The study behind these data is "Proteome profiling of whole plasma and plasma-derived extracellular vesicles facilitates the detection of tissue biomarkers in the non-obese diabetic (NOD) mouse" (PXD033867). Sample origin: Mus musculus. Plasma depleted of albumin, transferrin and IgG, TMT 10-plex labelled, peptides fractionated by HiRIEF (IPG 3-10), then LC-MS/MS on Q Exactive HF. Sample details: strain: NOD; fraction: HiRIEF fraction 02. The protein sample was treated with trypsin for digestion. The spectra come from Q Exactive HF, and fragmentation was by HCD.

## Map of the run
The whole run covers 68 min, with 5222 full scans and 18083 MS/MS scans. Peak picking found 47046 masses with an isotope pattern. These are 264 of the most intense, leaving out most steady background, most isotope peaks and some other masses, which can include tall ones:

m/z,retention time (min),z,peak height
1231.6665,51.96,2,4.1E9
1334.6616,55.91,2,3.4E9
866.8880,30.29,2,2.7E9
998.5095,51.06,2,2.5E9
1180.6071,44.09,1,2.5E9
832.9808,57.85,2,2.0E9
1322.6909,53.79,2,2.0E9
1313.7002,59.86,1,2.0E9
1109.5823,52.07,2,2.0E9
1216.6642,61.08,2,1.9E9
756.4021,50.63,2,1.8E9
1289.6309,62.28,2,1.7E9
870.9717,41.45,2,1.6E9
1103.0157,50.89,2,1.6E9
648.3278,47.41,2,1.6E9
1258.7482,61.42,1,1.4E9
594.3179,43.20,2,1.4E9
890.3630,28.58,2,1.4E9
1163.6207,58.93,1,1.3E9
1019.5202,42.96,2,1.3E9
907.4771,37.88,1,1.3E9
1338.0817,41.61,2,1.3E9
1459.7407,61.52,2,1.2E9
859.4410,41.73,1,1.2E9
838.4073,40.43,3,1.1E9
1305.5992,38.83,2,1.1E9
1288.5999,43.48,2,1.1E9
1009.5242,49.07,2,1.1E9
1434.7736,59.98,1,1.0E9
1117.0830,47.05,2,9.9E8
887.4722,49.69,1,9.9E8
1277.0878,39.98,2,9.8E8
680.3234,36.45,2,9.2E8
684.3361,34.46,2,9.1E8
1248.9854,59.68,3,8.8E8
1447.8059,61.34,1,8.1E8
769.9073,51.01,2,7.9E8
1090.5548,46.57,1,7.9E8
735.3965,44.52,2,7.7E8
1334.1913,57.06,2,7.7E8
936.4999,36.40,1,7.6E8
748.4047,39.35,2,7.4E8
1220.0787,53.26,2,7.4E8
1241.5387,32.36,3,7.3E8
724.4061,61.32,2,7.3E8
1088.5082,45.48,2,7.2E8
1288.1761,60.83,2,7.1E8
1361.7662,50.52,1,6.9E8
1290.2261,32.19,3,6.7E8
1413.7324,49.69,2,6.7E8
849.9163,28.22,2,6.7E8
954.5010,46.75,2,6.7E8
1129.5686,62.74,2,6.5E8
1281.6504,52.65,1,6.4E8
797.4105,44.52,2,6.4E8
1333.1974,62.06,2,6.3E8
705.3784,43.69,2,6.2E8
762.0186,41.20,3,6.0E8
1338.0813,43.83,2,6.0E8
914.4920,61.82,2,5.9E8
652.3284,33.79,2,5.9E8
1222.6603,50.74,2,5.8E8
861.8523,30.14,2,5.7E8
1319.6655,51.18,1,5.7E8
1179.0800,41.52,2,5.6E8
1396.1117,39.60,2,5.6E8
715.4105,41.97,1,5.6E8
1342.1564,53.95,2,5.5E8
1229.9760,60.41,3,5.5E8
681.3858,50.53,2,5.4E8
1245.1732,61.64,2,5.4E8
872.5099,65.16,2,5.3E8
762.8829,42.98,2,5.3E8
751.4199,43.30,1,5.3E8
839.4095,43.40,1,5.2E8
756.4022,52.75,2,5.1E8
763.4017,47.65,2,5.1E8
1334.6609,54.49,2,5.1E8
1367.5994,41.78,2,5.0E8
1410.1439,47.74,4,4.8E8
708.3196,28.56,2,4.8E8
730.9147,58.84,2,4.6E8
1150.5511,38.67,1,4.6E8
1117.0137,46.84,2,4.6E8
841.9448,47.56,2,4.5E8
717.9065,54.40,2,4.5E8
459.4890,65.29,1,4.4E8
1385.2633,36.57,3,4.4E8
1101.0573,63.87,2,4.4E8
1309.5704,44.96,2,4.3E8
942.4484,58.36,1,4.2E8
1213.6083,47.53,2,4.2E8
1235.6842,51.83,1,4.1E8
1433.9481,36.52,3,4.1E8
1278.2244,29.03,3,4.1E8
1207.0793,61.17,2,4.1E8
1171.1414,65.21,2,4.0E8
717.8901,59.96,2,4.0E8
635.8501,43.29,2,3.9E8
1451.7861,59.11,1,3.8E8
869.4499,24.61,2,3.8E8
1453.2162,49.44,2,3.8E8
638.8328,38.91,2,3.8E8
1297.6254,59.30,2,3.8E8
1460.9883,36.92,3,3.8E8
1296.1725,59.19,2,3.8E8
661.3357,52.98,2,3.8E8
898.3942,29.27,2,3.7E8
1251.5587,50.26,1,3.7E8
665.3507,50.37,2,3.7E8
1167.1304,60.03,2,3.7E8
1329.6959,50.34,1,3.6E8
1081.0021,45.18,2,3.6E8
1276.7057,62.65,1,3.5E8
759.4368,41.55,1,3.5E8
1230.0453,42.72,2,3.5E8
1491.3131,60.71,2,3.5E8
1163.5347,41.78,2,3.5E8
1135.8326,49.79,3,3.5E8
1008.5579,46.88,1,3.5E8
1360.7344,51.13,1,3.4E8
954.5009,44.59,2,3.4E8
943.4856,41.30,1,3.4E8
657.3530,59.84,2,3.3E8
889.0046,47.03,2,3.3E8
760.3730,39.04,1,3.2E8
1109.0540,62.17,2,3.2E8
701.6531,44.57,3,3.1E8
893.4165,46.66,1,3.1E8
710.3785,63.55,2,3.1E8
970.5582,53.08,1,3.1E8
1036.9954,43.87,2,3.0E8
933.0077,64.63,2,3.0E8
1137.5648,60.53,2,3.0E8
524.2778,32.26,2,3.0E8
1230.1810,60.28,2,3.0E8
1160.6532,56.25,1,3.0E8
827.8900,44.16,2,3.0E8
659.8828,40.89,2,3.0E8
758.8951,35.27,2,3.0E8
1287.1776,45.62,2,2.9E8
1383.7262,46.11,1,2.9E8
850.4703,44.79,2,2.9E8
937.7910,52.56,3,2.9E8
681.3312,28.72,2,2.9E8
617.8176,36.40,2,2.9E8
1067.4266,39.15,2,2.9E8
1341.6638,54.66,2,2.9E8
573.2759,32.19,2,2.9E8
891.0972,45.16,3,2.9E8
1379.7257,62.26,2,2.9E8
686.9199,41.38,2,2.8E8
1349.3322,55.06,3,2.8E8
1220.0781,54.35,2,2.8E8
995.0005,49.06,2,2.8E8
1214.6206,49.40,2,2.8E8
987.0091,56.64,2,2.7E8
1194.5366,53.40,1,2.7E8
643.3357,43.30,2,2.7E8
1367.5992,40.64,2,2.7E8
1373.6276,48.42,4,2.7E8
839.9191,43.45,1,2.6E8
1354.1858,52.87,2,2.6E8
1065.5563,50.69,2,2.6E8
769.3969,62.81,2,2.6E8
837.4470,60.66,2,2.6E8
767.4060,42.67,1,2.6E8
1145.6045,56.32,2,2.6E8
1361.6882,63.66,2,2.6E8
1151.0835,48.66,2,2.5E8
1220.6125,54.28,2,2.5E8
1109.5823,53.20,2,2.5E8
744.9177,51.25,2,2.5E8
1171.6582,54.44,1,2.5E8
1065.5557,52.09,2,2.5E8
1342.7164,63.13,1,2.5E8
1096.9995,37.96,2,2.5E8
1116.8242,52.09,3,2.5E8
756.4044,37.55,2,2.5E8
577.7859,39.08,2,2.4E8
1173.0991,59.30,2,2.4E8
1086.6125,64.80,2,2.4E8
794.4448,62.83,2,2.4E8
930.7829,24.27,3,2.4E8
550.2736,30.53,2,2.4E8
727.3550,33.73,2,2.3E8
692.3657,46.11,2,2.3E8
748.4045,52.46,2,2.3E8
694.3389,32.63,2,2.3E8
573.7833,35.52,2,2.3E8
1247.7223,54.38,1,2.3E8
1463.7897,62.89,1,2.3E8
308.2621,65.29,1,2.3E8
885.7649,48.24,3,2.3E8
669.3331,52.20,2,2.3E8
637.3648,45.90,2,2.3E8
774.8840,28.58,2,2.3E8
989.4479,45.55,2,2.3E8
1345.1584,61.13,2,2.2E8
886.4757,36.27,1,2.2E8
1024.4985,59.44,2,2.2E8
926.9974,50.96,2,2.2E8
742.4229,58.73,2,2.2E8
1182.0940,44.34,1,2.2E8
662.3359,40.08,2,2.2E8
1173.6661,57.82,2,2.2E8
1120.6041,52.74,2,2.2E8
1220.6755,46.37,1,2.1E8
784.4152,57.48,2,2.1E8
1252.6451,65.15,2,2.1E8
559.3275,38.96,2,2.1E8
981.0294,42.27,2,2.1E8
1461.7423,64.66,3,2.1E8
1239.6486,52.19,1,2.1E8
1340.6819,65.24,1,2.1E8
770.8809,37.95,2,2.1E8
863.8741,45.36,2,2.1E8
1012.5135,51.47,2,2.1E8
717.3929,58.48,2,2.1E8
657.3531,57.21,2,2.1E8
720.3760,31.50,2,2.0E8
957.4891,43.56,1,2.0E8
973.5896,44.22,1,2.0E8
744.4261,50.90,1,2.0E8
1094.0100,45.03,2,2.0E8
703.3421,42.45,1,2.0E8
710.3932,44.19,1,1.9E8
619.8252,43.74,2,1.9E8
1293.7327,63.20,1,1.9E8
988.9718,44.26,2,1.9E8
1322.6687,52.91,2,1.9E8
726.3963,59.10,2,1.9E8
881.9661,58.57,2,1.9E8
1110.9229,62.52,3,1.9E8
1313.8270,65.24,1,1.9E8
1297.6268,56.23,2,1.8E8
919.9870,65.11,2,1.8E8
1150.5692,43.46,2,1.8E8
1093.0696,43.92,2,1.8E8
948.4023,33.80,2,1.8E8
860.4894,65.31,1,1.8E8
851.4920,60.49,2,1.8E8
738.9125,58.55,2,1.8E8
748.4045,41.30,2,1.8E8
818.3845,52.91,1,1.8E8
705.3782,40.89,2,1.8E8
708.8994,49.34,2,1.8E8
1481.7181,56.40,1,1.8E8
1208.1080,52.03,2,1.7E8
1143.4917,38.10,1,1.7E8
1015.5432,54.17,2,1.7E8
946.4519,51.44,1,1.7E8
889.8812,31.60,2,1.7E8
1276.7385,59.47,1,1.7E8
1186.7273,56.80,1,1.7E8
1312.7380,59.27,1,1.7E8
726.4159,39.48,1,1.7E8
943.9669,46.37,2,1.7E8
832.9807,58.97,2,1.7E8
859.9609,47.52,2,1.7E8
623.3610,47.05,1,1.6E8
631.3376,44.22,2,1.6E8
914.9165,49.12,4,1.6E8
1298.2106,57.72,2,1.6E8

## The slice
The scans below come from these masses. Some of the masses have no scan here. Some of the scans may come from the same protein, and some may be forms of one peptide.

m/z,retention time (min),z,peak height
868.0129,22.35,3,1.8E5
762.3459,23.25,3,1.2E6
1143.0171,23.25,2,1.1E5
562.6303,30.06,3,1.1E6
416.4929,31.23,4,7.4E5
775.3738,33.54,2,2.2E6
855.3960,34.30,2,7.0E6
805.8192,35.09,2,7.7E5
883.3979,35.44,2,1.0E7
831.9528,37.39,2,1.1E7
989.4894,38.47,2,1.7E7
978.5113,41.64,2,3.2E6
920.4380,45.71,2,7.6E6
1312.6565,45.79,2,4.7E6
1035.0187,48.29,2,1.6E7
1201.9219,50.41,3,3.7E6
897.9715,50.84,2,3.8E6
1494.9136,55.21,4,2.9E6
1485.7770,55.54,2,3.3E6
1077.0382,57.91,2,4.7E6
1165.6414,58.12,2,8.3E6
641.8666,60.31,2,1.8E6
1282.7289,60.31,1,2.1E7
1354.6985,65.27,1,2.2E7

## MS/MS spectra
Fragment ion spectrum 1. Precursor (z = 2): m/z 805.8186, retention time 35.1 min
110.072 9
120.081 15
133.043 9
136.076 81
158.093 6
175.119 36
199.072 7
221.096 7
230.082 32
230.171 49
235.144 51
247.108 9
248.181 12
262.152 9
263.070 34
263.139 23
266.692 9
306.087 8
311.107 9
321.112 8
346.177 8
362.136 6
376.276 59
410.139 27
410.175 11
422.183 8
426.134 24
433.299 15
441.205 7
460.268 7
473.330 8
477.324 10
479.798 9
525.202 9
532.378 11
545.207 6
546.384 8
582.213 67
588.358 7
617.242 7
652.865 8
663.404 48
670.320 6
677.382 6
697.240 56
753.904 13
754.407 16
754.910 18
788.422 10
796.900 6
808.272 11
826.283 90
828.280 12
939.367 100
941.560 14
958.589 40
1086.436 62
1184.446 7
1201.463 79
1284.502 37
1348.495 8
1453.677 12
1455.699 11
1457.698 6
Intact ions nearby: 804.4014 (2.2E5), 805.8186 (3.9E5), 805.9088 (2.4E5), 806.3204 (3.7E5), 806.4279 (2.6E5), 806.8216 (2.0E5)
Interpretation: VYM(+15.99)DFLEDC(+57.02)C(+57.02)SR
Estimated confidence: confident, 99%
Also possible: none found
From: Afamin (Afm, O89020)
Fragment annotation: 120.081 Imm-F | 133.043 Imm-C(cam) | 136.076 Imm-Y | 158.093 y(1)-17 | 175.119 y(1) | 235.144 a(2) | 262.152 y(2) | 263.070 internal M(+15.99)D | 263.139 b(2) | 311.107 internal YM(+15.99) | 346.177 b(3)-64 | 410.139 internal M(+15.99)DF | 410.175 b(3) | 422.183 y(3) | 426.134 internal YM(+15.99)D | 525.202 b(4) | 582.213 y(4) | 697.240 y(5) | 808.272 y(6)-18 | 826.283 y(6) | 939.367 y(7) | 1086.436 y(8) | 1184.446 y(9)-17 | 1201.463 y(9) | 1284.502 y(10)-64 | 1348.495 y(10)

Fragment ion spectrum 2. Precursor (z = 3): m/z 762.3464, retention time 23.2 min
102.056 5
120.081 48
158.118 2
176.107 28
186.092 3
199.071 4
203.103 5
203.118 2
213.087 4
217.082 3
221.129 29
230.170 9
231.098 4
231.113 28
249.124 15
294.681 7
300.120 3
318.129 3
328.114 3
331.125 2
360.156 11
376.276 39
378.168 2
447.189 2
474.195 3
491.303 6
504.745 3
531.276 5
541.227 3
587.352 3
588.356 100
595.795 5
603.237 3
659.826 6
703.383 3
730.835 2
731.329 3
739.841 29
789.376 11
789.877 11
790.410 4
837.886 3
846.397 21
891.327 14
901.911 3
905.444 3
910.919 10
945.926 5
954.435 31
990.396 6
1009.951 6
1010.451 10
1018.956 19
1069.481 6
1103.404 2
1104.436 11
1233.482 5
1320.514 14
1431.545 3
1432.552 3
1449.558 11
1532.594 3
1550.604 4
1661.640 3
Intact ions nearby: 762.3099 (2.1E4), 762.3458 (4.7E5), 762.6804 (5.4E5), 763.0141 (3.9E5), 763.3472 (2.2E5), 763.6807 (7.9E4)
Interpretation: FTESENVC(+57.02)QERDSDPDK(+229.16)
Estimated confidence: confident, 99%
Also possible: none found
From: Afamin (Afm, O89020)
Fragment annotation: 102.056 Imm-E | 120.081 Imm-F | 199.071 internal ES-18 | 203.103 internal TE-28 | 213.087 internal DP | 217.082 internal ES | 221.129 a(2) | 230.170 intact tag | 231.098 internal TE | 231.113 b(2)-18 | 249.124 b(2) | 294.681 y(3)^2 | 300.120 internal SDP | 318.129 internal TES | 328.114 internal DPD | 331.125 internal SEN | 360.156 b(3)-18 | 376.276 y(1) | 378.168 b(3) | 447.189 b(4)-18 | 474.195 internal RDSD | 491.303 y(2) | 531.276 y(7)^2 | 588.356 y(3) | 595.795 y(8)^2 | 659.826 y(9)^2 | 703.383 y(4) | 730.835 y(10)-18^2 | 731.329 y(10)-17^2 | 739.841 y(10)^2 | 789.376 y(11)^2 | 789.877 y(11)^2+i | 790.410 y(5) | 837.886 y(12)-17^2 | 846.397 y(12)^2 | 901.911 y(13)-18^2 | 905.444 y(6) | 910.919 y(13)^2 | 945.926 y(14)-17^2 | 954.435 y(14)^2 | 1009.951 y(15)-18^2 | 1010.451 y(15)-17^2 | 1018.956 y(15)^2 | 1069.481 y(16)^2

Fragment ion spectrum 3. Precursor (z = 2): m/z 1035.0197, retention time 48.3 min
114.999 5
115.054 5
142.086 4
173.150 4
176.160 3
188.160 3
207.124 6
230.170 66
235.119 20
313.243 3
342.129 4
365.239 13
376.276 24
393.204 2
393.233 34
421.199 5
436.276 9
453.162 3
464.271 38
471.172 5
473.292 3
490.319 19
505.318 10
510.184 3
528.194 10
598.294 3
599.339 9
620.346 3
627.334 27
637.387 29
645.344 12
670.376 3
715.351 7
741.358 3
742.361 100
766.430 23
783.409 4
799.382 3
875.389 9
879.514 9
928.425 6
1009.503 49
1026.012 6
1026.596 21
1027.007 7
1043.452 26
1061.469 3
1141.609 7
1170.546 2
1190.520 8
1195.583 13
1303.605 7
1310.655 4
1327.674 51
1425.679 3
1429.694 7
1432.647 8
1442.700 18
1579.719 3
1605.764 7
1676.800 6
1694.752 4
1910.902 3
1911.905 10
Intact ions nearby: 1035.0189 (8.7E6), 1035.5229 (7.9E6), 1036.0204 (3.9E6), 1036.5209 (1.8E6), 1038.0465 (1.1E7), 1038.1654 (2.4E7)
Interpretation: (+229.16)-YAYDGEDFIEFNK(+229.16)
Estimated confidence: confident, 99%
Also possible: none found
From: Zinc-alpha-2-glycoprotein (Azgp1, Q64726)
Fragment annotation: 230.170 intact tag | 365.239 a(1) | 376.276 y(1) | 393.233 b(1) | 436.276 a(2) | 464.271 b(2) | 473.292 y(2)-17 | 490.319 y(2) | 599.339 a(3) | 627.334 b(3) | 637.387 y(3) | 742.361 b(4) | 766.430 y(4) | 799.382 b(5) | 879.514 y(5) | 928.425 b(6) | 1026.012 prec-18^2 | 1043.452 b(7) | 1141.609 y(7) | 1190.520 b(8) | 1303.605 b(9) | 1310.655 y(9)-17 | 1327.674 y(9) | 1425.679 y(10)-17 | 1432.647 b(10) | 1442.700 y(10) | 1579.719 b(11) | 1605.764 y(11) | 1676.800 y(12)

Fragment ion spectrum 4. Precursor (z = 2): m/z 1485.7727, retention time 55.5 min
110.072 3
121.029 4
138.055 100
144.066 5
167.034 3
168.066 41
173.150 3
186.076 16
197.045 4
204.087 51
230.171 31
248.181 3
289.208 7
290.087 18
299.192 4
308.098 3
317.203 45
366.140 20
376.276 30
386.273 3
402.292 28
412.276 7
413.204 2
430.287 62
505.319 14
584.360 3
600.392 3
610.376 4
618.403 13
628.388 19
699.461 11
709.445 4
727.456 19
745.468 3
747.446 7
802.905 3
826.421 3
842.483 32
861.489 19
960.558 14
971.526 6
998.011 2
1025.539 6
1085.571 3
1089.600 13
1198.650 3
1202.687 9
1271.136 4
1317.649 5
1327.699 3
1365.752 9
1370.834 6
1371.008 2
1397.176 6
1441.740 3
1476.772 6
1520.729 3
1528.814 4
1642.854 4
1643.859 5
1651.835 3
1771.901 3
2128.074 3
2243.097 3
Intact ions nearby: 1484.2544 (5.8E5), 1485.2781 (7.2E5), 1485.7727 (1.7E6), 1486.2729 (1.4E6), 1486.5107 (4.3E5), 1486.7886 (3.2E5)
Interpretation: (+229.16)-SIPTVN(+0.98)ENLENYYLEVNELEK(+229.16) picked at isotope +1
Estimated confidence: fairly confident, 90%
Also possible: none found
From: Lumican (Lum, P51885)
Fragment annotation: 230.171 intact tag | 289.208 a(1) | 317.203 b(1) | 376.276 y(1) | 402.292 a(2) | 412.276 b(2)-18 | 413.204 internal PTVN(+0.98) | 430.287 b(2) | 505.319 y(2) | 600.392 y(3)-18 | 610.376 b(4)-18 | 618.403 y(3) | 628.388 b(4) | 699.461 a(5) | 709.445 b(5)-18 | 727.456 b(5) | 747.446 y(4) | 842.483 b(6) | 861.489 y(5) | 960.558 y(6) | 971.526 b(7) | 1085.571 b(8) | 1089.600 y(7) | 1198.650 b(9) | 1202.687 y(8) | 1327.699 b(10) | 1365.752 y(9) | 1441.740 b(11) | 1476.772 prec-17^2 | 1528.814 y(10) | 1642.854 y(11) | 1643.859 y(11)+i | 1771.901 y(12) | 2128.074 y(15) | 2243.097 y(16)

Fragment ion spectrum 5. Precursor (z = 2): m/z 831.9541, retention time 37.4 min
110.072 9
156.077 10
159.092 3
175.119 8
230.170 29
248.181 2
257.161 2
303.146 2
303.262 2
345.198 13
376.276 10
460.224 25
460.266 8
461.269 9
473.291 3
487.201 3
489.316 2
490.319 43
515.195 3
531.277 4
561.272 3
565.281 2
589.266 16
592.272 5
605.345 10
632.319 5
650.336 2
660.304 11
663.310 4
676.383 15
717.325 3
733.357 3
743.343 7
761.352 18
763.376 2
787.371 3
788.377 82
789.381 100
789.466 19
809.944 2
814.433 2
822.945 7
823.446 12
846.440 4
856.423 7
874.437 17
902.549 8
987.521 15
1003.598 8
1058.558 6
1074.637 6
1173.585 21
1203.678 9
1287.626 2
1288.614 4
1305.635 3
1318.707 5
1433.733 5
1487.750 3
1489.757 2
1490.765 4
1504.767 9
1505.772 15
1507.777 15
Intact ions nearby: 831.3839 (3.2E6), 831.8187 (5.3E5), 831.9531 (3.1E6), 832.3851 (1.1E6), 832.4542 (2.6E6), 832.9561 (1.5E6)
Interpretation: (+229.16)-DDEATILADNK(+229.16)
Estimated confidence: confident, 99%
Also possible: none found
From: Immunoglobulin J chain (Jchain, P01592)
Fragment annotation: 230.170 intact tag | 345.198 b(1) | 376.276 y(1) | 460.224 b(2) | 473.291 y(2)-17 | 490.319 y(2) | 561.272 a(3) | 589.266 b(3) | 605.345 y(3) | 660.304 b(4) | 676.383 y(4) | 733.357 a(5) | 743.343 b(5)-18 | 761.352 b(5) | 789.466 y(5) | 822.945 prec-18^2 | 823.446 prec-17^2 | 846.440 a(6) | 856.423 b(6)-18 | 874.437 b(6) | 902.549 y(6) | 987.521 b(7) | 1003.598 y(7) | 1058.558 b(8) | 1074.637 y(8) | 1173.585 b(9) | 1203.678 y(9) | 1287.626 b(10) | 1318.707 y(10)

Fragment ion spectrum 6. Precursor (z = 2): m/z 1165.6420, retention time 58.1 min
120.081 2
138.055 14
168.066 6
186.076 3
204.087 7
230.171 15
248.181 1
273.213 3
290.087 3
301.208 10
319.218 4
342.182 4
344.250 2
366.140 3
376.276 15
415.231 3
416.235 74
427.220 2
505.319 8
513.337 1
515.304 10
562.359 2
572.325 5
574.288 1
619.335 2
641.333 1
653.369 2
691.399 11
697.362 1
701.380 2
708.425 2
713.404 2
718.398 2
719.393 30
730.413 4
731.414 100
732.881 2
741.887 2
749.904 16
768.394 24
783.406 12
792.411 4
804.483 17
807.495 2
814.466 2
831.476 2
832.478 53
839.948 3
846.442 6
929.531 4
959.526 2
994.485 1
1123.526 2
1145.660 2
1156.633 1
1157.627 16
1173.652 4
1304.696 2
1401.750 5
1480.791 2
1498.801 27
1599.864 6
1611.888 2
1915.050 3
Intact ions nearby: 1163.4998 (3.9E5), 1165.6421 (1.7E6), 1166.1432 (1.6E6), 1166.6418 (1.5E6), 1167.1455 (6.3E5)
Interpretation: (+229.16)-AN(+0.98)VGFLPPFPTLDPEEK(+229.16)
Estimated confidence: confident, 99%
Also possible: none found
From: Afamin (Afm, O89020)
Fragment annotation: 120.081 Imm-F | 230.171 intact tag | 273.213 a(1) | 301.208 b(1) | 342.182 internal PPF | 376.276 y(1) | 416.235 b(2) | 427.220 internal PTLD | 505.319 y(2) | 515.304 b(3) | 572.325 b(4) | 653.369 internal PPFPTL | 691.399 a(5) | 701.380 y(10)^2 | 713.404 y(4)-18 | 719.393 b(5) | 731.414 y(4) | 749.904 y(11)^2 | 804.483 a(6) | 814.466 b(6)-18 | 832.478 b(6) | 846.442 y(5) | 929.531 b(7) | 959.526 y(6) | 1145.660 a(9) | 1156.633 prec-18^2 | 1157.627 y(8) | 1173.652 b(9) | 1304.696 y(9) | 1401.750 y(10) | 1480.791 y(11)-18 | 1498.801 y(11) | 1599.864 b(13) | 1611.888 y(12) | 1915.050 y(15)

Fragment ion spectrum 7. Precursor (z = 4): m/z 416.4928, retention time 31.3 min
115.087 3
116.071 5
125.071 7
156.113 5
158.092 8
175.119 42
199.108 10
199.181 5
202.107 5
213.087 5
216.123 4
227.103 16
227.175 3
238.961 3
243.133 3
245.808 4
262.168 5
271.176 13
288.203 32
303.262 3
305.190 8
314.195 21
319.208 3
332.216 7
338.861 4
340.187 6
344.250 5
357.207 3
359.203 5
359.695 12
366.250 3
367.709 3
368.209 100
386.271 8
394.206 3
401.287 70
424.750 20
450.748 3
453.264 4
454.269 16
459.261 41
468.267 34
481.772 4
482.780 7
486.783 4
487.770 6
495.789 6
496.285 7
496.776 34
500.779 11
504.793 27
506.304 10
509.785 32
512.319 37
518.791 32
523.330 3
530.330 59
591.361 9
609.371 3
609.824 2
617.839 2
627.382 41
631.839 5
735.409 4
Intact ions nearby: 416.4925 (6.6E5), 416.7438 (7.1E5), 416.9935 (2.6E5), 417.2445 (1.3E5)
Interpretation: (+229.16)-RHPDLSTPELLR
Estimated confidence: confident, 99%
Also possible: none found
From: Afamin (Afm, O89020)
Fragment annotation: 158.092 y(1)-17 | 175.119 y(1) | 199.108 internal TP | 199.181 internal LL-28 | 213.087 internal PD | 227.103 internal PE | 227.175 internal LL | 243.133 internal EL | 245.808 b(4)^3 | 262.168 b(2)^2 | 271.176 y(2)-17 | 288.203 y(2) | 305.190 y(5)-18^2 | 314.195 y(5)^2 | 340.187 internal PEL | 359.203 b(4)-18^2 | 359.695 b(4)-17^2 | 368.209 b(4)^2 | 386.271 b(1) | 401.287 y(3) | 424.750 b(5)^2 | 468.267 b(6)^2 | 506.304 b(2)-17 | 509.785 b(7)-18^2 | 512.319 y(4)-18 | 518.791 b(7)^2 | 523.330 b(2) | 530.330 y(4) | 609.371 y(5)-18 | 627.382 y(5) | 631.839 b(9)^2 | 735.409 b(4)

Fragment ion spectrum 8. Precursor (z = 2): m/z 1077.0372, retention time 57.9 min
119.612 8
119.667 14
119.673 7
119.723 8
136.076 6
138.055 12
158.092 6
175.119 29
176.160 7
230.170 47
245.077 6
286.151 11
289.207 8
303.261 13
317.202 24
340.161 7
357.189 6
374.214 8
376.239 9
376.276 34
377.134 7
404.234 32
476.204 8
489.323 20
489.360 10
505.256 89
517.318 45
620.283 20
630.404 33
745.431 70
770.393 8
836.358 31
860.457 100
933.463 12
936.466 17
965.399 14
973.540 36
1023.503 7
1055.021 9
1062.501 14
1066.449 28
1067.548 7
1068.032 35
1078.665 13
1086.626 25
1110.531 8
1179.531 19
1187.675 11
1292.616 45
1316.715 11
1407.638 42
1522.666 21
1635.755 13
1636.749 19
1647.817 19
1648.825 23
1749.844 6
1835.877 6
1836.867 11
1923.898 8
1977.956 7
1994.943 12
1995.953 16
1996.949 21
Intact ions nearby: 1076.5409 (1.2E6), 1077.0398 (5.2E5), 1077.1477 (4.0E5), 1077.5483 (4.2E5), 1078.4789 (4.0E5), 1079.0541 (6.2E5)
Interpretation: (+229.16)-SSLLDDLLTESEDMAQR picked at isotope +1
Estimated confidence: fairly confident, 90%
Also possible: none found
From: Dynamin-1-like protein (Dnm1l, Q8K1M6)
Fragment annotation: 158.092 y(1)-17 | 175.119 y(1) | 230.170 intact tag | 245.077 internal ED | 286.151 y(2)-17 | 289.207 a(1) | 317.202 b(1) | 357.189 y(3)-17 | 374.214 y(3) | 376.239 a(2) | 404.234 b(2) | 489.323 a(3) | 505.256 y(4) | 517.318 b(3) | 620.283 y(5) | 630.404 b(4) | 745.431 b(5) | 836.358 y(7) | 860.457 b(6) | 965.399 y(8) | 973.540 b(7) | 1066.449 y(9) | 1068.032 prec-17^2 | 1086.626 b(8) | 1179.531 y(10) | 1187.675 b(9) | 1292.616 y(11) | 1316.715 b(10) | 1407.638 y(12) | 1522.666 y(13) | 1635.755 y(14) | 1636.749 y(14)+i | 1647.817 b(13) | 1648.825 b(13)+i | 1835.877 y(16) | 1836.867 y(16)+i | 1977.956 b(16)

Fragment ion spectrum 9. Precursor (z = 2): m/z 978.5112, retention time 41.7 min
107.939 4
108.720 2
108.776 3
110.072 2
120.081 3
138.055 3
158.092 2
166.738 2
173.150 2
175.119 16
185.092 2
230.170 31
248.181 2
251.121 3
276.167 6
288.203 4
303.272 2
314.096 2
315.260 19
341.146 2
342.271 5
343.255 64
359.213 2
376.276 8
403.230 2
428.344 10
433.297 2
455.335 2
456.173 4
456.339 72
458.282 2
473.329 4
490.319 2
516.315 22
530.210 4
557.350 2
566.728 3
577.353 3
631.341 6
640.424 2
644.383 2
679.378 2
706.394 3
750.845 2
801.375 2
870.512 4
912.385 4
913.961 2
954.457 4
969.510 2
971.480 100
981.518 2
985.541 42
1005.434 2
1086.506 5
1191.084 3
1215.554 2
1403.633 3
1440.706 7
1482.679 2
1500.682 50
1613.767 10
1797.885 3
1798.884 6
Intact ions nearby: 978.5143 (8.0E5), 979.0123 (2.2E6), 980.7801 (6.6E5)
Interpretation: (+229.16)-IIPSTEDPNEDIVER
Estimated confidence: confident, 99%
Also possible: none found
From: Immunoglobulin J chain (Jchain, P01592)
Fragment annotation: 158.092 y(1)-17 | 175.119 y(1) | 185.092 internal PS | 230.170 intact tag | 315.260 a(1) | 341.146 internal PNE | 343.255 b(1) | 403.230 y(3) | 428.344 a(2) | 456.173 internal EDPN | 456.339 b(2) | 516.315 y(4) | 530.210 internal PSTED | 631.341 y(5) | 640.424 b(4) | 750.845 y(13)^2 | 870.512 b(6) | 954.457 y(8)-17 | 969.510 prec-18^2 | 971.480 y(8) | 985.541 b(7) | 1086.506 y(9) | 1215.554 y(10) | 1403.633 y(12) | 1440.706 b(11) | 1482.679 y(13)-18 | 1500.682 y(13) | 1613.767 y(14)

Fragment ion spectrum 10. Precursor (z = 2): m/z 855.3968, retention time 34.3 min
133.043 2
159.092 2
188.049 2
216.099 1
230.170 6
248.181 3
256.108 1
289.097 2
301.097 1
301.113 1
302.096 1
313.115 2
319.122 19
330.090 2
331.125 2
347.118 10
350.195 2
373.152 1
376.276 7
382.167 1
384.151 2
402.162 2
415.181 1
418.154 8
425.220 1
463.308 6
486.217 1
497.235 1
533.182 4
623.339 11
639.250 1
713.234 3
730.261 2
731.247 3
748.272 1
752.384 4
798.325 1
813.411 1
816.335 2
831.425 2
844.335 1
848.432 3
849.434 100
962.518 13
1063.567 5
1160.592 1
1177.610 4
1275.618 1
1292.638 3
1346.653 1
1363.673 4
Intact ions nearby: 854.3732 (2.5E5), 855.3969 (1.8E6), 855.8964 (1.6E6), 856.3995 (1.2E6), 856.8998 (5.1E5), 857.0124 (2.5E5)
Interpretation: C(+57.02)WADNTLPEC(+57.02)SK(+229.16)
Estimated confidence: confident, 99%
Also possible: none found
From: Afamin (Afm, O89020)
Fragment annotation: 133.043 a(1) | 159.092 Imm-W | 216.099 internal NT | 230.170 intact tag | 301.113 internal ADN | 313.115 internal DNT-18 | 319.122 a(2) | 331.125 internal DNT | 347.118 b(2) | 373.152 internal WAD | 376.276 y(1) | 402.162 internal ADNT | 418.154 b(3) | 463.308 y(2) | 533.182 b(4) | 623.339 y(3) | 730.261 b(6)-18 | 731.247 b(6)-17 | 748.272 b(6) | 752.384 y(4) | 831.425 y(5)-18 | 844.335 b(7)-17 | 849.434 y(5) | 962.518 y(6) | 1063.567 y(7) | 1160.592 y(8)-17 | 1177.610 y(8) | 1275.618 y(9)-17 | 1292.638 y(9) | 1346.653 y(10)-17 | 1363.673 y(10)

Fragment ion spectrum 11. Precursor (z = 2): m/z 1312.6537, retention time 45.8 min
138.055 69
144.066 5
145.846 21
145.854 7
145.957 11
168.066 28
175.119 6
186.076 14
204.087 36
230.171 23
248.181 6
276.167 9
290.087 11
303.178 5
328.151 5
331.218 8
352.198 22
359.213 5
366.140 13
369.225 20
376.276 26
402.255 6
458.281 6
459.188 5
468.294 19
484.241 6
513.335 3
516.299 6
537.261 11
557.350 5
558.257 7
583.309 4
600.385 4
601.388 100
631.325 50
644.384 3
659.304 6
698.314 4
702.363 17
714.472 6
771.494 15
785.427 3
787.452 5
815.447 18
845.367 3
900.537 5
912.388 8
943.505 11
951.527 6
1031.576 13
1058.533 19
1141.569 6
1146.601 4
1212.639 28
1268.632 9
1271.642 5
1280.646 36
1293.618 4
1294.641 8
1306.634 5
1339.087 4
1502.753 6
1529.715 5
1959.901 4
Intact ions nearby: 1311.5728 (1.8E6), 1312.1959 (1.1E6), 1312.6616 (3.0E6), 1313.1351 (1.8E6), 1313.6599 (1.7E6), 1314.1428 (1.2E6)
Interpretation: (+229.16)-TANDAIQDM(+15.99)LC(+57.02)DMEGLPQK(+229.16)
Estimated confidence: fairly confident, 90%
Also possible: none found
From: Afamin (Afm, O89020)
Fragment annotation: 230.171 intact tag | 331.218 b(1) | 376.276 y(1) | 402.255 b(2) | 516.299 b(3) | 601.388 y(3) | 631.325 b(4) | 702.363 b(5) | 714.472 y(4) | 771.494 y(5) | 787.452 a(6) | 815.447 b(6) | 900.537 y(6) | 943.505 b(7) | 1031.576 y(7) | 1058.533 b(8) | 1141.569 b(9)-64 | 1146.601 y(8) | 1280.646 prec-64^2 | 1306.634 y(9) | 1502.753 y(11)-64 | 1529.715 b(12)-64 | 1959.901 b(16)-64

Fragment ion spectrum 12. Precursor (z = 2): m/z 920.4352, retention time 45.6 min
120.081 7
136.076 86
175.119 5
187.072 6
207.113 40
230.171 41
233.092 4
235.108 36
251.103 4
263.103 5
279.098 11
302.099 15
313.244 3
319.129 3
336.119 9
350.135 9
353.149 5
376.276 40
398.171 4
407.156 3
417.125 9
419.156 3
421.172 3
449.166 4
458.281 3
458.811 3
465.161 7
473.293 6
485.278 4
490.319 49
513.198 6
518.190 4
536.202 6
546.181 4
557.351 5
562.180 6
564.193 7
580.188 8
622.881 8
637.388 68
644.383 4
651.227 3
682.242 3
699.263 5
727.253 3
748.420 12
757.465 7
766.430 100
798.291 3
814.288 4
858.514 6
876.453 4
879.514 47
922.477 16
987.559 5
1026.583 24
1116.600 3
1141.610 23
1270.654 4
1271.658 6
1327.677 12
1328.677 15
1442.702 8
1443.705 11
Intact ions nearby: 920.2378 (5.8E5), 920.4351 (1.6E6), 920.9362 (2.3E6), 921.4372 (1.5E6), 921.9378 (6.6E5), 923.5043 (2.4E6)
Compared with scan 3, the neutral mass is about 229.17 Da lighter. The peaks in common include that scan's y(1), y(2), y(3), y(4), y(5), y(7), y(9) and y(10). Shifted by that mass: scan 3's b(2) to 235.108, b(3) to 398.171, b(4) to 513.198, b(6) to 699.263, b(7) to 814.288.
Interpretation: YAYDGEDFIEFNK(+229.16)
Estimated confidence: confident, 99%
Also possible: none found
From: Zinc-alpha-2-glycoprotein (Azgp1, Q64726)
Fragment annotation: 120.081 Imm-F | 136.076 Imm-Y | 187.072 internal GE | 207.113 a(2) | 230.171 intact tag | 235.108 b(2) | 251.103 internal YD-28 | 263.103 internal DF | 279.098 internal YD | 302.099 internal DGE | 336.119 internal YDG | 350.135 internal AYD | 376.276 y(1) | 398.171 b(3) | 407.156 internal AYDG | 417.125 internal DGED | 449.166 internal GEDF | 465.161 internal YDGE | 473.293 y(2)-17 | 490.319 y(2) | 513.198 b(4) | 637.388 y(3) | 699.263 b(6) | 748.420 y(4)-18 | 766.430 y(4) | 814.288 b(7) | 879.514 y(5) | 1026.583 y(6) | 1141.610 y(7) | 1270.654 y(8) | 1271.658 y(8)+i | 1327.677 y(9) | 1328.677 y(9)+i | 1442.702 y(10) | 1443.705 y(10)+i

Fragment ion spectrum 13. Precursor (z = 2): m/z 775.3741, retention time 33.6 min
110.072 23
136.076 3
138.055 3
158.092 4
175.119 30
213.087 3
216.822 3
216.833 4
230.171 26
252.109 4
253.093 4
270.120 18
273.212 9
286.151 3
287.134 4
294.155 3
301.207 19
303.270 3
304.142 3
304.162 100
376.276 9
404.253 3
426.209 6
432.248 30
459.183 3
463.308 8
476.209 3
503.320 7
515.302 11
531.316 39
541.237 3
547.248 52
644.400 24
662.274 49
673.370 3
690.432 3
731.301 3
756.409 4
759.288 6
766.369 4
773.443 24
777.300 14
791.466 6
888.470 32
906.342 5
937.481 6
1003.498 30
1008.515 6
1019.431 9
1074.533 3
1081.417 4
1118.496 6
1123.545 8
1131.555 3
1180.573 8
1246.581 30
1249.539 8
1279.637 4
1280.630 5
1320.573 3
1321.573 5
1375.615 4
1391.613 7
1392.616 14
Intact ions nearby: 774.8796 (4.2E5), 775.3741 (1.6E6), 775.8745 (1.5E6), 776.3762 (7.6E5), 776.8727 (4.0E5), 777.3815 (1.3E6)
Interpretation: no reliable match

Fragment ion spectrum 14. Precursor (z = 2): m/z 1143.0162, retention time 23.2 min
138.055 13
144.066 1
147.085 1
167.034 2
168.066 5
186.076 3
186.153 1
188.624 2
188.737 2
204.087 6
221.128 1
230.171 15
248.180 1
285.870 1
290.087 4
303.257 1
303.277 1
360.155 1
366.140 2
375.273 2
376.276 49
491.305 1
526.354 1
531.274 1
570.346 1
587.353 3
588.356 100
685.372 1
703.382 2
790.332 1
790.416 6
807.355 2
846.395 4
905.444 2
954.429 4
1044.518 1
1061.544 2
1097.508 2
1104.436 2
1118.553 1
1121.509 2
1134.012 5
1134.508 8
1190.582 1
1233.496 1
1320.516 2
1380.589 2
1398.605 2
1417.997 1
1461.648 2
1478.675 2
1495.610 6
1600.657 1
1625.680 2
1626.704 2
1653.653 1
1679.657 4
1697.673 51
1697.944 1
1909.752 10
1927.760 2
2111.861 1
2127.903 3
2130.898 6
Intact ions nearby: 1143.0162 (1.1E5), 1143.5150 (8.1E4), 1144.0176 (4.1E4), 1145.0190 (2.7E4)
The same neutral mass as scan 2, in a different charge state and at about the same time. Recurring here: scan 2's y(1), y(2), y(3), y(4), y(5), y(6), y(12)^2 and y(14)^2.
Interpretation: FTESENVC(+57.02)QERDSDPDK(+229.16)
Estimated confidence: confident, 99%
Also possible: none found
From: Afamin (Afm, O89020)
Fragment annotation: 221.128 a(2) | 230.171 intact tag | 360.155 b(3)-18 | 376.276 y(1) | 491.305 y(2) | 570.346 y(3)-18 | 588.356 y(3) | 685.372 y(4)-18 | 703.382 y(4) | 790.332 b(7)-17 | 790.416 y(5) | 807.355 b(7) | 846.395 y(12)^2 | 905.444 y(6) | 954.429 y(14)^2 | 1044.518 y(7)-17 | 1061.544 y(7) | 1134.012 prec-18^2 | 1134.508 prec-17^2 | 1190.582 y(8) | 1380.589 b(11) | 1461.648 y(10)-17 | 1478.675 y(10) | 1495.610 b(12) | 1679.657 b(14)-18 | 1697.673 b(14) | 1909.752 b(16)

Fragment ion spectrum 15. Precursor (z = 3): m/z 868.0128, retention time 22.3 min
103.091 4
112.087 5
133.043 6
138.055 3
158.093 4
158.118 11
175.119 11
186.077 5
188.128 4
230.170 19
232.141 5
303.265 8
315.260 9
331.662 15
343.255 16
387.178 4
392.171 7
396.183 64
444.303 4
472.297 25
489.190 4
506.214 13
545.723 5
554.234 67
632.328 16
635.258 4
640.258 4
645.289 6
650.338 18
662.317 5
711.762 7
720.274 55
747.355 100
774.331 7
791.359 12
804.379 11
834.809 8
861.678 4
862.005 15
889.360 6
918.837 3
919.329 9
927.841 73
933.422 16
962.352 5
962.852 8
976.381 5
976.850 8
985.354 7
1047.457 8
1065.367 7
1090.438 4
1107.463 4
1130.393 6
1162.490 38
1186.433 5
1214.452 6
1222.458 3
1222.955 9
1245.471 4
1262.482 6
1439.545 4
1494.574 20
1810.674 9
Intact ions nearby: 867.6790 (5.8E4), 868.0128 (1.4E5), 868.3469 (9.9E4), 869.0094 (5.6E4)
Interpretation: (+229.16)-LEC(+57.02)N(+0.98)GENDC(+57.02)GDNSDERNC(+57.02)GR picked at isotope +1
Estimated confidence: fairly confident, 90%
Also possible: none found
From: Complement component C6 (C6, E9Q6D8)
Fragment annotation: 112.087 Imm-R-17 | 133.043 Imm-C(cam) | 158.093 y(1)-17 | 175.119 y(1) | 230.170 intact tag | 232.141 y(2) | 315.260 a(1) | 331.662 y(5)^2 | 343.255 b(1) | 387.178 y(6)-18^2 | 392.171 y(3) | 396.183 y(6)^2 | 444.303 a(2) | 472.297 b(2) | 489.190 y(4)-17 | 506.214 y(4) | 545.723 y(9)-17^2 | 554.234 y(9)^2 | 632.328 b(3) | 640.258 y(11)^2 | 645.289 y(5)-17 | 662.317 y(5) | 711.762 y(12)-17^2 | 720.274 y(12)^2 | 747.355 b(4) | 774.331 y(6)-17 | 791.359 y(6) | 804.379 b(5) | 834.809 y(14)^2 | 861.678 prec-18^3 | 862.005 prec-17^3 | 889.360 y(7)-17 | 918.837 y(16)-18^2 | 919.329 y(16)-17^2 | 927.841 y(16)^2 | 933.422 b(6) | 976.850 y(17)-17^2 | 985.354 y(17)^2 | 1047.457 b(7) | 1065.367 y(18)^2 | 1090.438 y(9)-17 | 1107.463 y(9) | 1162.490 b(8) | 1262.482 y(11)-17 | 1439.545 y(12) | 1494.574 b(11) | 1810.674 b(14)

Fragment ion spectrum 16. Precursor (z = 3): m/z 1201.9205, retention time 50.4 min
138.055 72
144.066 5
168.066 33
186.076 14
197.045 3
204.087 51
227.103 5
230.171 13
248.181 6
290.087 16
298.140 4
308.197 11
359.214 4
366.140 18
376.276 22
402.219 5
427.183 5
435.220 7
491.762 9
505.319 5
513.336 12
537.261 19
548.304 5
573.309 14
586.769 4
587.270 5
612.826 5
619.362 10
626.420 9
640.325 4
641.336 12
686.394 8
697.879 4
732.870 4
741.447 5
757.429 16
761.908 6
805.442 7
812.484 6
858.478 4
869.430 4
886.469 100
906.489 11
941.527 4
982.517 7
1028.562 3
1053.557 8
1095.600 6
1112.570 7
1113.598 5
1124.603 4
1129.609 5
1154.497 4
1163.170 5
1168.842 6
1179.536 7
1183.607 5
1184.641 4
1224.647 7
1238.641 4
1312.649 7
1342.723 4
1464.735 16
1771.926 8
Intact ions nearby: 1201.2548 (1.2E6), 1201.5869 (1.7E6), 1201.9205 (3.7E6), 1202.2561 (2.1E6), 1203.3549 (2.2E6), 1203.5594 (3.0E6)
Interpretation: (+229.16)-EVDLAEPEAESGC(+57.02)SQPPLPENAFTWNEK(+229.16) picked at isotope +1
Estimated confidence: confident, 98%
Also possible: none found
From: Complement component C6 (C6, E9Q6D8)
Fragment annotation: 230.171 intact tag | 298.140 internal AEP | 308.197 internal PPL | 359.214 b(1) | 376.276 y(1) | 427.183 internal AEPE | 505.319 y(2) | 573.309 b(3) | 619.362 y(3) | 686.394 b(4) | 732.870 y(10)^2 | 757.429 b(5) | 805.442 y(4) | 858.478 a(6) | 886.469 b(6) | 906.489 y(5) | 1053.557 y(6) | 1112.570 b(8) | 1124.603 y(7) | 1183.607 b(9) | 1238.641 y(8) | 1312.649 b(10) | 1464.735 y(10) | 1771.926 y(13)

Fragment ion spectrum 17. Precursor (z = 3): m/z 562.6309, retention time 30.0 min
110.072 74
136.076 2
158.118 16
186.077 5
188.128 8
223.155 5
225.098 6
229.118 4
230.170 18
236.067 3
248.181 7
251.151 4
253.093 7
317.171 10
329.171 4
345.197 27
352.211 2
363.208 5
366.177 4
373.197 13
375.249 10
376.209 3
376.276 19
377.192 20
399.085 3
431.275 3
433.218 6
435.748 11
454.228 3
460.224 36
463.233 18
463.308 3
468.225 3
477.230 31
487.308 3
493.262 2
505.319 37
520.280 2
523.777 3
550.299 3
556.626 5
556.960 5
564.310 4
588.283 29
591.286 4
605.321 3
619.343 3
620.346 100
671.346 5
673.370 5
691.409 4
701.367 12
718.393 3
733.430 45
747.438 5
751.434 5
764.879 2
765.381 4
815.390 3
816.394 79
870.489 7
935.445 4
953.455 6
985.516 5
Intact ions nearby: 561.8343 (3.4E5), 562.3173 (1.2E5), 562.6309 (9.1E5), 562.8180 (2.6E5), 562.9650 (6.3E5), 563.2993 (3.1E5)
Interpretation: (+229.16)-N(+0.98)N(+0.98)QIDHIDEK(+229.16)
Estimated confidence: confident, 99%
Also possible: none found
From: Lumican (Lum, P51885)
Fragment annotation: 110.072 Imm-H | 223.155 internal HI-28 | 225.098 internal DH-28 | 229.118 internal ID | 230.170 intact tag | 251.151 internal HI | 253.093 internal DH | 345.197 b(1) | 366.177 internal IDH | 376.276 y(1) | 435.748 y(5)^2 | 460.224 b(2) | 468.225 b(6)-18^2 | 477.230 b(6)^2 | 487.308 y(2)-18 | 493.262 y(6)^2 | 505.319 y(2) | 556.626 prec-18^3 | 556.960 prec-17^3 | 588.283 b(3) | 591.286 b(8)^2 | 605.321 y(8)-17^2 | 620.346 y(3) | 671.346 y(9)^2 | 673.370 a(4) | 701.367 b(4) | 733.430 y(4) | 816.394 b(5) | 870.489 y(5) | 935.445 b(6)-18 | 953.455 b(6) | 985.516 y(6)

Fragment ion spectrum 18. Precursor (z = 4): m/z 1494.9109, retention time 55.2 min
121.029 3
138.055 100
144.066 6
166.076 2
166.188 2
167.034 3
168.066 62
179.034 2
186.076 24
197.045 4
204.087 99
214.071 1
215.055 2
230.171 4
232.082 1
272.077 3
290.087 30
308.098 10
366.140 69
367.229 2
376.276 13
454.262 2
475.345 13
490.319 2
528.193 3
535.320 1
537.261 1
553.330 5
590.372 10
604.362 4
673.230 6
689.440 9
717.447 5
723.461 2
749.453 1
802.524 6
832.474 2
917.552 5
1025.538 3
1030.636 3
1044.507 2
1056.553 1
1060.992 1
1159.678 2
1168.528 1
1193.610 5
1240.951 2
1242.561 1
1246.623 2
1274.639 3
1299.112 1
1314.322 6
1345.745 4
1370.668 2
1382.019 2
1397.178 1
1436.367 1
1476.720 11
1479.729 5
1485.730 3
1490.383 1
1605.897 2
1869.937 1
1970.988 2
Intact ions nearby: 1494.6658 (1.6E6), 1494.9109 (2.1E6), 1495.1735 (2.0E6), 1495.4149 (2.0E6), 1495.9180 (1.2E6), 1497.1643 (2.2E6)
Interpretation: (+229.16)-HSVPVFC(+57.02)HPSFYN(+2236.76)DTDFLGEELDIVDVK(+229.16) picked at isotope +2
Estimated confidence: fairly confident, 90%
Also possible: none found
From: Coagulation factor XI (F11, Q91Y47)
Fragment annotation: 138.055 ox HexNAc fragment | 144.066 ox HexNAc fragment | 168.066 ox HexNAc-2H2O | 186.076 ox HexNAc-H2O | 204.087 ox HexNAc | 230.171 intact tag | 290.087 ox NeuGc-H2O | 308.098 ox NeuGc | 366.140 ox HexHexNAc | 367.229 b(1) | 376.276 y(1) | 454.262 b(2) | 475.345 y(2) | 528.193 ox Hex2HexNAc | 535.320 b(3)-18 | 553.330 b(3) | 590.372 y(3) | 689.440 y(4) | 749.453 b(5) | 802.524 y(5) | 917.552 y(6) | 1030.636 y(7) | 1056.553 b(7) | 1159.678 y(8) | 1193.610 b(8) | 1246.623 Y0^3 | 1314.322 Y1^3 | 1345.745 y(10) | 1382.019 Y2^3 | 1605.897 y(12) | 1970.988 Y1^2

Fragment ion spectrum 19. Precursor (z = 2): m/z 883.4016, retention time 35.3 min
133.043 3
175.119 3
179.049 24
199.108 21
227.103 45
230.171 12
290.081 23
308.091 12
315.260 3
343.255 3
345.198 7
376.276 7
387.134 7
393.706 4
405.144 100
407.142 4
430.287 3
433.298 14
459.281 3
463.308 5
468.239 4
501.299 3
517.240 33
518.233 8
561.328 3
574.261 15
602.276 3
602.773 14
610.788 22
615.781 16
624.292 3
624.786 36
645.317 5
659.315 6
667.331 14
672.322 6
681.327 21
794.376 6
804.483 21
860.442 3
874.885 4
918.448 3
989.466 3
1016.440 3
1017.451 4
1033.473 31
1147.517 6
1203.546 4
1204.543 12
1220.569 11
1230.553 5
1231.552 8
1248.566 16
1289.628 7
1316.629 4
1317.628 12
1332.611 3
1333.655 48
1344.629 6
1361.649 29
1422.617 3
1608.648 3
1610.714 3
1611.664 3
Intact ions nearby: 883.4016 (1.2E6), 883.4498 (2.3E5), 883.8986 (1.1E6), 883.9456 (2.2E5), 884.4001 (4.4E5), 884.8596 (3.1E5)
Interpretation: (+229.16)-DRC(+57.02)WADNTLPEC(+57.02)
Estimated confidence: confident, 99%
Also possible: none found
From: Afamin (Afm, O89020)
Fragment annotation: 133.043 Imm-C(cam) | 179.049 y(1) | 199.108 internal PE-28 | 227.103 internal PE | 230.171 intact tag | 290.081 y(2)-18 | 308.091 y(2) | 345.198 b(1) | 387.134 y(3)-18 | 405.144 y(3) | 501.299 b(2) | 517.240 b(6)^2 | 518.233 y(4) | 574.261 b(7)^2 | 615.781 b(8)-18^2 | 624.786 b(8)^2 | 672.322 b(9)-18^2 | 681.327 b(9)^2 | 794.376 b(11)^2 | 874.885 prec-17^2 | 918.448 b(5) | 1016.440 b(6)-17 | 1017.451 b(6)-17+i | 1033.473 b(6) | 1147.517 b(7) | 1220.569 a(8) | 1230.553 b(8)-18 | 1231.552 b(8)-18+i | 1248.566 b(8) | 1333.655 a(9) | 1344.629 b(9)-17 | 1361.649 b(9)

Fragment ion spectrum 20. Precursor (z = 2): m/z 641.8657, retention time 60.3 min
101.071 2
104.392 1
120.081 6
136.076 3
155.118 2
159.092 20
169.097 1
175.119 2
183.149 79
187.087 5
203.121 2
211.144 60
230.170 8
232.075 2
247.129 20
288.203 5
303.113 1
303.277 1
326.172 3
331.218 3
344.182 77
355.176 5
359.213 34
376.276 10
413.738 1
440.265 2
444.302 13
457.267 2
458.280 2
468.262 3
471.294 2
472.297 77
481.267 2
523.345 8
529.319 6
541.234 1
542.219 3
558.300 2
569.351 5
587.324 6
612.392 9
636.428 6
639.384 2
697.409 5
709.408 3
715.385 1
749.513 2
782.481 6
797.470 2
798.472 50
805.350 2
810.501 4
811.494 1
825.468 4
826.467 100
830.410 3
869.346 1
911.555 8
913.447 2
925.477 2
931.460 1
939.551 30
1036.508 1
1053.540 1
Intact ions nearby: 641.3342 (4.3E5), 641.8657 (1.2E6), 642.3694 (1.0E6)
Interpretation: (+229.16)-EIPAWIPLD
Estimated confidence: confident, 99%
Also possible: none found
From: Zinc-alpha-2-glycoprotein (Azgp1, Q64726)
Fragment annotation: 159.092 Imm-W | 169.097 internal PA | 183.149 internal IP-28 | 211.144 internal IP | 230.170 intact tag | 247.129 y(2) | 326.172 y(3)-18 | 331.218 a(1) | 344.182 y(3) | 355.176 internal PAW | 359.213 b(1) | 444.302 a(2) | 457.267 y(4) | 468.262 internal IPAW | 472.297 b(2) | 569.351 b(3) | 798.472 a(5) | 826.467 b(5) | 911.555 a(6) | 939.551 b(6)

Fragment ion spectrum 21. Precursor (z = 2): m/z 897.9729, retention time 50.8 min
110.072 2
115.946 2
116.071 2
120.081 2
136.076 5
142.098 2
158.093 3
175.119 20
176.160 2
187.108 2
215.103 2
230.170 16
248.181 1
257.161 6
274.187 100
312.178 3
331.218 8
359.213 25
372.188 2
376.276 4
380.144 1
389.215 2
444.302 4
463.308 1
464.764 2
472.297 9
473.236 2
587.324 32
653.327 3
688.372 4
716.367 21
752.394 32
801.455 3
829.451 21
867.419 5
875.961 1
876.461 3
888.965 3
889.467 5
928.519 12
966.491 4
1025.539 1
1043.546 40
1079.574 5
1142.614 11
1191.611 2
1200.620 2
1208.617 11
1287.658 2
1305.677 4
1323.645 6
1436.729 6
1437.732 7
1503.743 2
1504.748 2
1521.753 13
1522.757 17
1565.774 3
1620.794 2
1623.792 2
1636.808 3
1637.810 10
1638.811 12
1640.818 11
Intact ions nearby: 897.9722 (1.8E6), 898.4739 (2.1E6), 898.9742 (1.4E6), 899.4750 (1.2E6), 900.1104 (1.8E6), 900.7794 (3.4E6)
Interpretation: (+229.16)-EIDELVDVYTDVR
Estimated confidence: confident, 99%
Also possible: none found
From: Deoxyribonuclease gamma (Dnase1l3, O55070)
Fragment annotation: 136.076 Imm-Y | 158.093 y(1)-17 | 175.119 y(1) | 187.108 internal VD-28 | 215.103 internal VD | 230.170 intact tag | 257.161 y(2)-17 | 274.187 y(2) | 331.218 a(1) | 359.213 b(1) | 372.188 y(3)-17 | 380.144 internal YTD | 389.215 y(3) | 444.302 a(2) | 472.297 b(2) | 473.236 y(4)-17 | 587.324 b(3) | 653.327 y(5) | 688.372 a(4) | 716.367 b(4) | 752.394 y(6) | 801.455 a(5) | 829.451 b(5) | 867.419 y(7) | 888.965 prec-18^2 | 889.467 prec-18^2+i | 928.519 b(6) | 966.491 y(8) | 1025.539 b(7)-18 | 1043.546 b(7) | 1079.574 y(9) | 1142.614 b(8) | 1208.617 y(10) | 1287.658 b(9)-18 | 1305.677 b(9) | 1323.645 y(11) | 1436.729 y(12) | 1437.732 y(12)+i | 1503.743 b(11)-18 | 1504.748 b(11)-18+i | 1521.753 b(11) | 1522.757 b(11)+i

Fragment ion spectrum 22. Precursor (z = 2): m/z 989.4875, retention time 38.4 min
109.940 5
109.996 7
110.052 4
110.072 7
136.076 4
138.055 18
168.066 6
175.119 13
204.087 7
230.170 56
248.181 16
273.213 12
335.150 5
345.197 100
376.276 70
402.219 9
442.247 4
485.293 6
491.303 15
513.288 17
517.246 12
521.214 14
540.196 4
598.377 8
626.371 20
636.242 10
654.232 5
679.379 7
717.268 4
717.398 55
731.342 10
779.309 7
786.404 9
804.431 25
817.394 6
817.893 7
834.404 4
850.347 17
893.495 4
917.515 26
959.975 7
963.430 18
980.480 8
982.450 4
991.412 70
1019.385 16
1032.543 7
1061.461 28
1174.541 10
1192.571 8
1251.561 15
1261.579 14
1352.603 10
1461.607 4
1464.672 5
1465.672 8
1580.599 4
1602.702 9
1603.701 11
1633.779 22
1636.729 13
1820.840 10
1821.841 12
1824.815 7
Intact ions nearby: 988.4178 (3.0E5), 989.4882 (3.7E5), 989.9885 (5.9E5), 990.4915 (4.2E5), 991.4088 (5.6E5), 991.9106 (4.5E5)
Interpretation: (+229.16)-DPALC(+57.02)C(+57.02)DLSPEDK(+229.16)
Estimated confidence: confident, 99%
Also possible: none found
From: Extracellular matrix protein 1 (Ecm1, Q61508)
Fragment annotation: 230.170 intact tag | 345.197 b(1) | 376.276 y(1) | 442.247 b(2) | 485.293 a(3) | 491.303 y(2) | 513.288 b(3) | 598.377 a(4) | 626.371 b(4) | 717.268 internal PALC(+57.02)C(+57.02)D | 717.398 y(4) | 786.404 b(5) | 804.431 y(5) | 817.394 y(12)^2 | 817.893 y(12)^2+i | 917.515 y(6) | 980.480 prec-18^2 | 1032.543 y(7) | 1061.461 b(7) | 1174.541 b(8) | 1192.571 y(8) | 1261.579 b(9) | 1352.603 y(9) | 1602.702 b(12) | 1603.701 b(12)+i | 1633.779 y(12)

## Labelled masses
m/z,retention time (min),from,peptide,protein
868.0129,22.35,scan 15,(+229.16)-LEC(+57.02)N(+0.98)GENDC(+57.02)GDNSDERNC(+57.02)GR picked at isotope +1,C6
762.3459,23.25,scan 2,FTESENVC(+57.02)QERDSDPDK(+229.16),Afm
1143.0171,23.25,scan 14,FTESENVC(+57.02)QERDSDPDK(+229.16),Afm
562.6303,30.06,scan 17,(+229.16)-N(+0.98)N(+0.98)QIDHIDEK(+229.16),Lum
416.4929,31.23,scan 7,(+229.16)-RHPDLSTPELLR,Afm
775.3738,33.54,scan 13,unlabelled,-
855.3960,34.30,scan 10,C(+57.02)WADNTLPEC(+57.02)SK(+229.16),Afm
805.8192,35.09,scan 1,VYM(+15.99)DFLEDC(+57.02)C(+57.02)SR,Afm
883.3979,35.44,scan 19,(+229.16)-DRC(+57.02)WADNTLPEC(+57.02),Afm
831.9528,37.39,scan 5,(+229.16)-DDEATILADNK(+229.16),Jchain
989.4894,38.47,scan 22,(+229.16)-DPALC(+57.02)C(+57.02)DLSPEDK(+229.16),Ecm1
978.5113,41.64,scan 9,(+229.16)-IIPSTEDPNEDIVER,Jchain
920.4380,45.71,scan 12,YAYDGEDFIEFNK(+229.16),Azgp1
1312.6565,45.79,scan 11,(+229.16)-TANDAIQDM(+15.99)LC(+57.02)DMEGLPQK(+229.16),Afm
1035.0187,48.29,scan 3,(+229.16)-YAYDGEDFIEFNK(+229.16),Azgp1
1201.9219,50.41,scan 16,(+229.16)-EVDLAEPEAESGC(+57.02)SQPPLPENAFTWNEK(+229.16) picked at isotope +1,C6
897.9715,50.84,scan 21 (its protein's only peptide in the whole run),(+229.16)-EIDELVDVYTDVR,Dnase1l3 (rests on one peptide)
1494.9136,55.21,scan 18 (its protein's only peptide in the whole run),(+229.16)-HSVPVFC(+57.02)HPSFYN(+2236.76)DTDFLGEELDIVDVK(+229.16) picked at isotope +2,F11 (rests on one peptide)
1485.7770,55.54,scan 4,(+229.16)-SIPTVN(+0.98)ENLENYYLEVNELEK(+229.16) picked at isotope +1,Lum
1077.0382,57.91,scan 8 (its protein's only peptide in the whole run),(+229.16)-SSLLDDLLTESEDMAQR picked at isotope +1,Dnm1l (rests on one peptide)
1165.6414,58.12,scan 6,(+229.16)-AN(+0.98)VGFLPPFPTLDPEEK(+229.16),Afm
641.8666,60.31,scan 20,(+229.16)-EIPAWIPLD,Azgp1
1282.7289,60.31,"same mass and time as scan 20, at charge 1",(+229.16)-EIPAWIPLD,Azgp1
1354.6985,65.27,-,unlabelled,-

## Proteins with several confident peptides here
- Scans 1, 2, 6, 7, 10, 11, 14 and 19: 7 peptides of Afamin (Afm, O89020). These scans cover residues 75-107, 131-147, 333-349, 361-372 and 376-387 of its 608 residues.
- Scans 3, 12 and 20: 2 peptides of Zinc-alpha-2-glycoprotein (Azgp1, Q64726). These scans cover residues 132-153 of its 307 residues.
- Scans 4 and 17: 2 peptides of Lumican (Lum, P51885). These scans cover residues 75-84 and 268-288 of its 338 residues.
- Scans 5 and 9: 2 peptides of Immunoglobulin J chain (Jchain, P01592). These scans cover residues 23-33 and 43-57 of its 159 residues.
- Scans 15 and 16: 2 peptides of Complement component C6 (C6, E9Q6D8). These scans cover residues 156-175 and 632-659 of its 934 residues.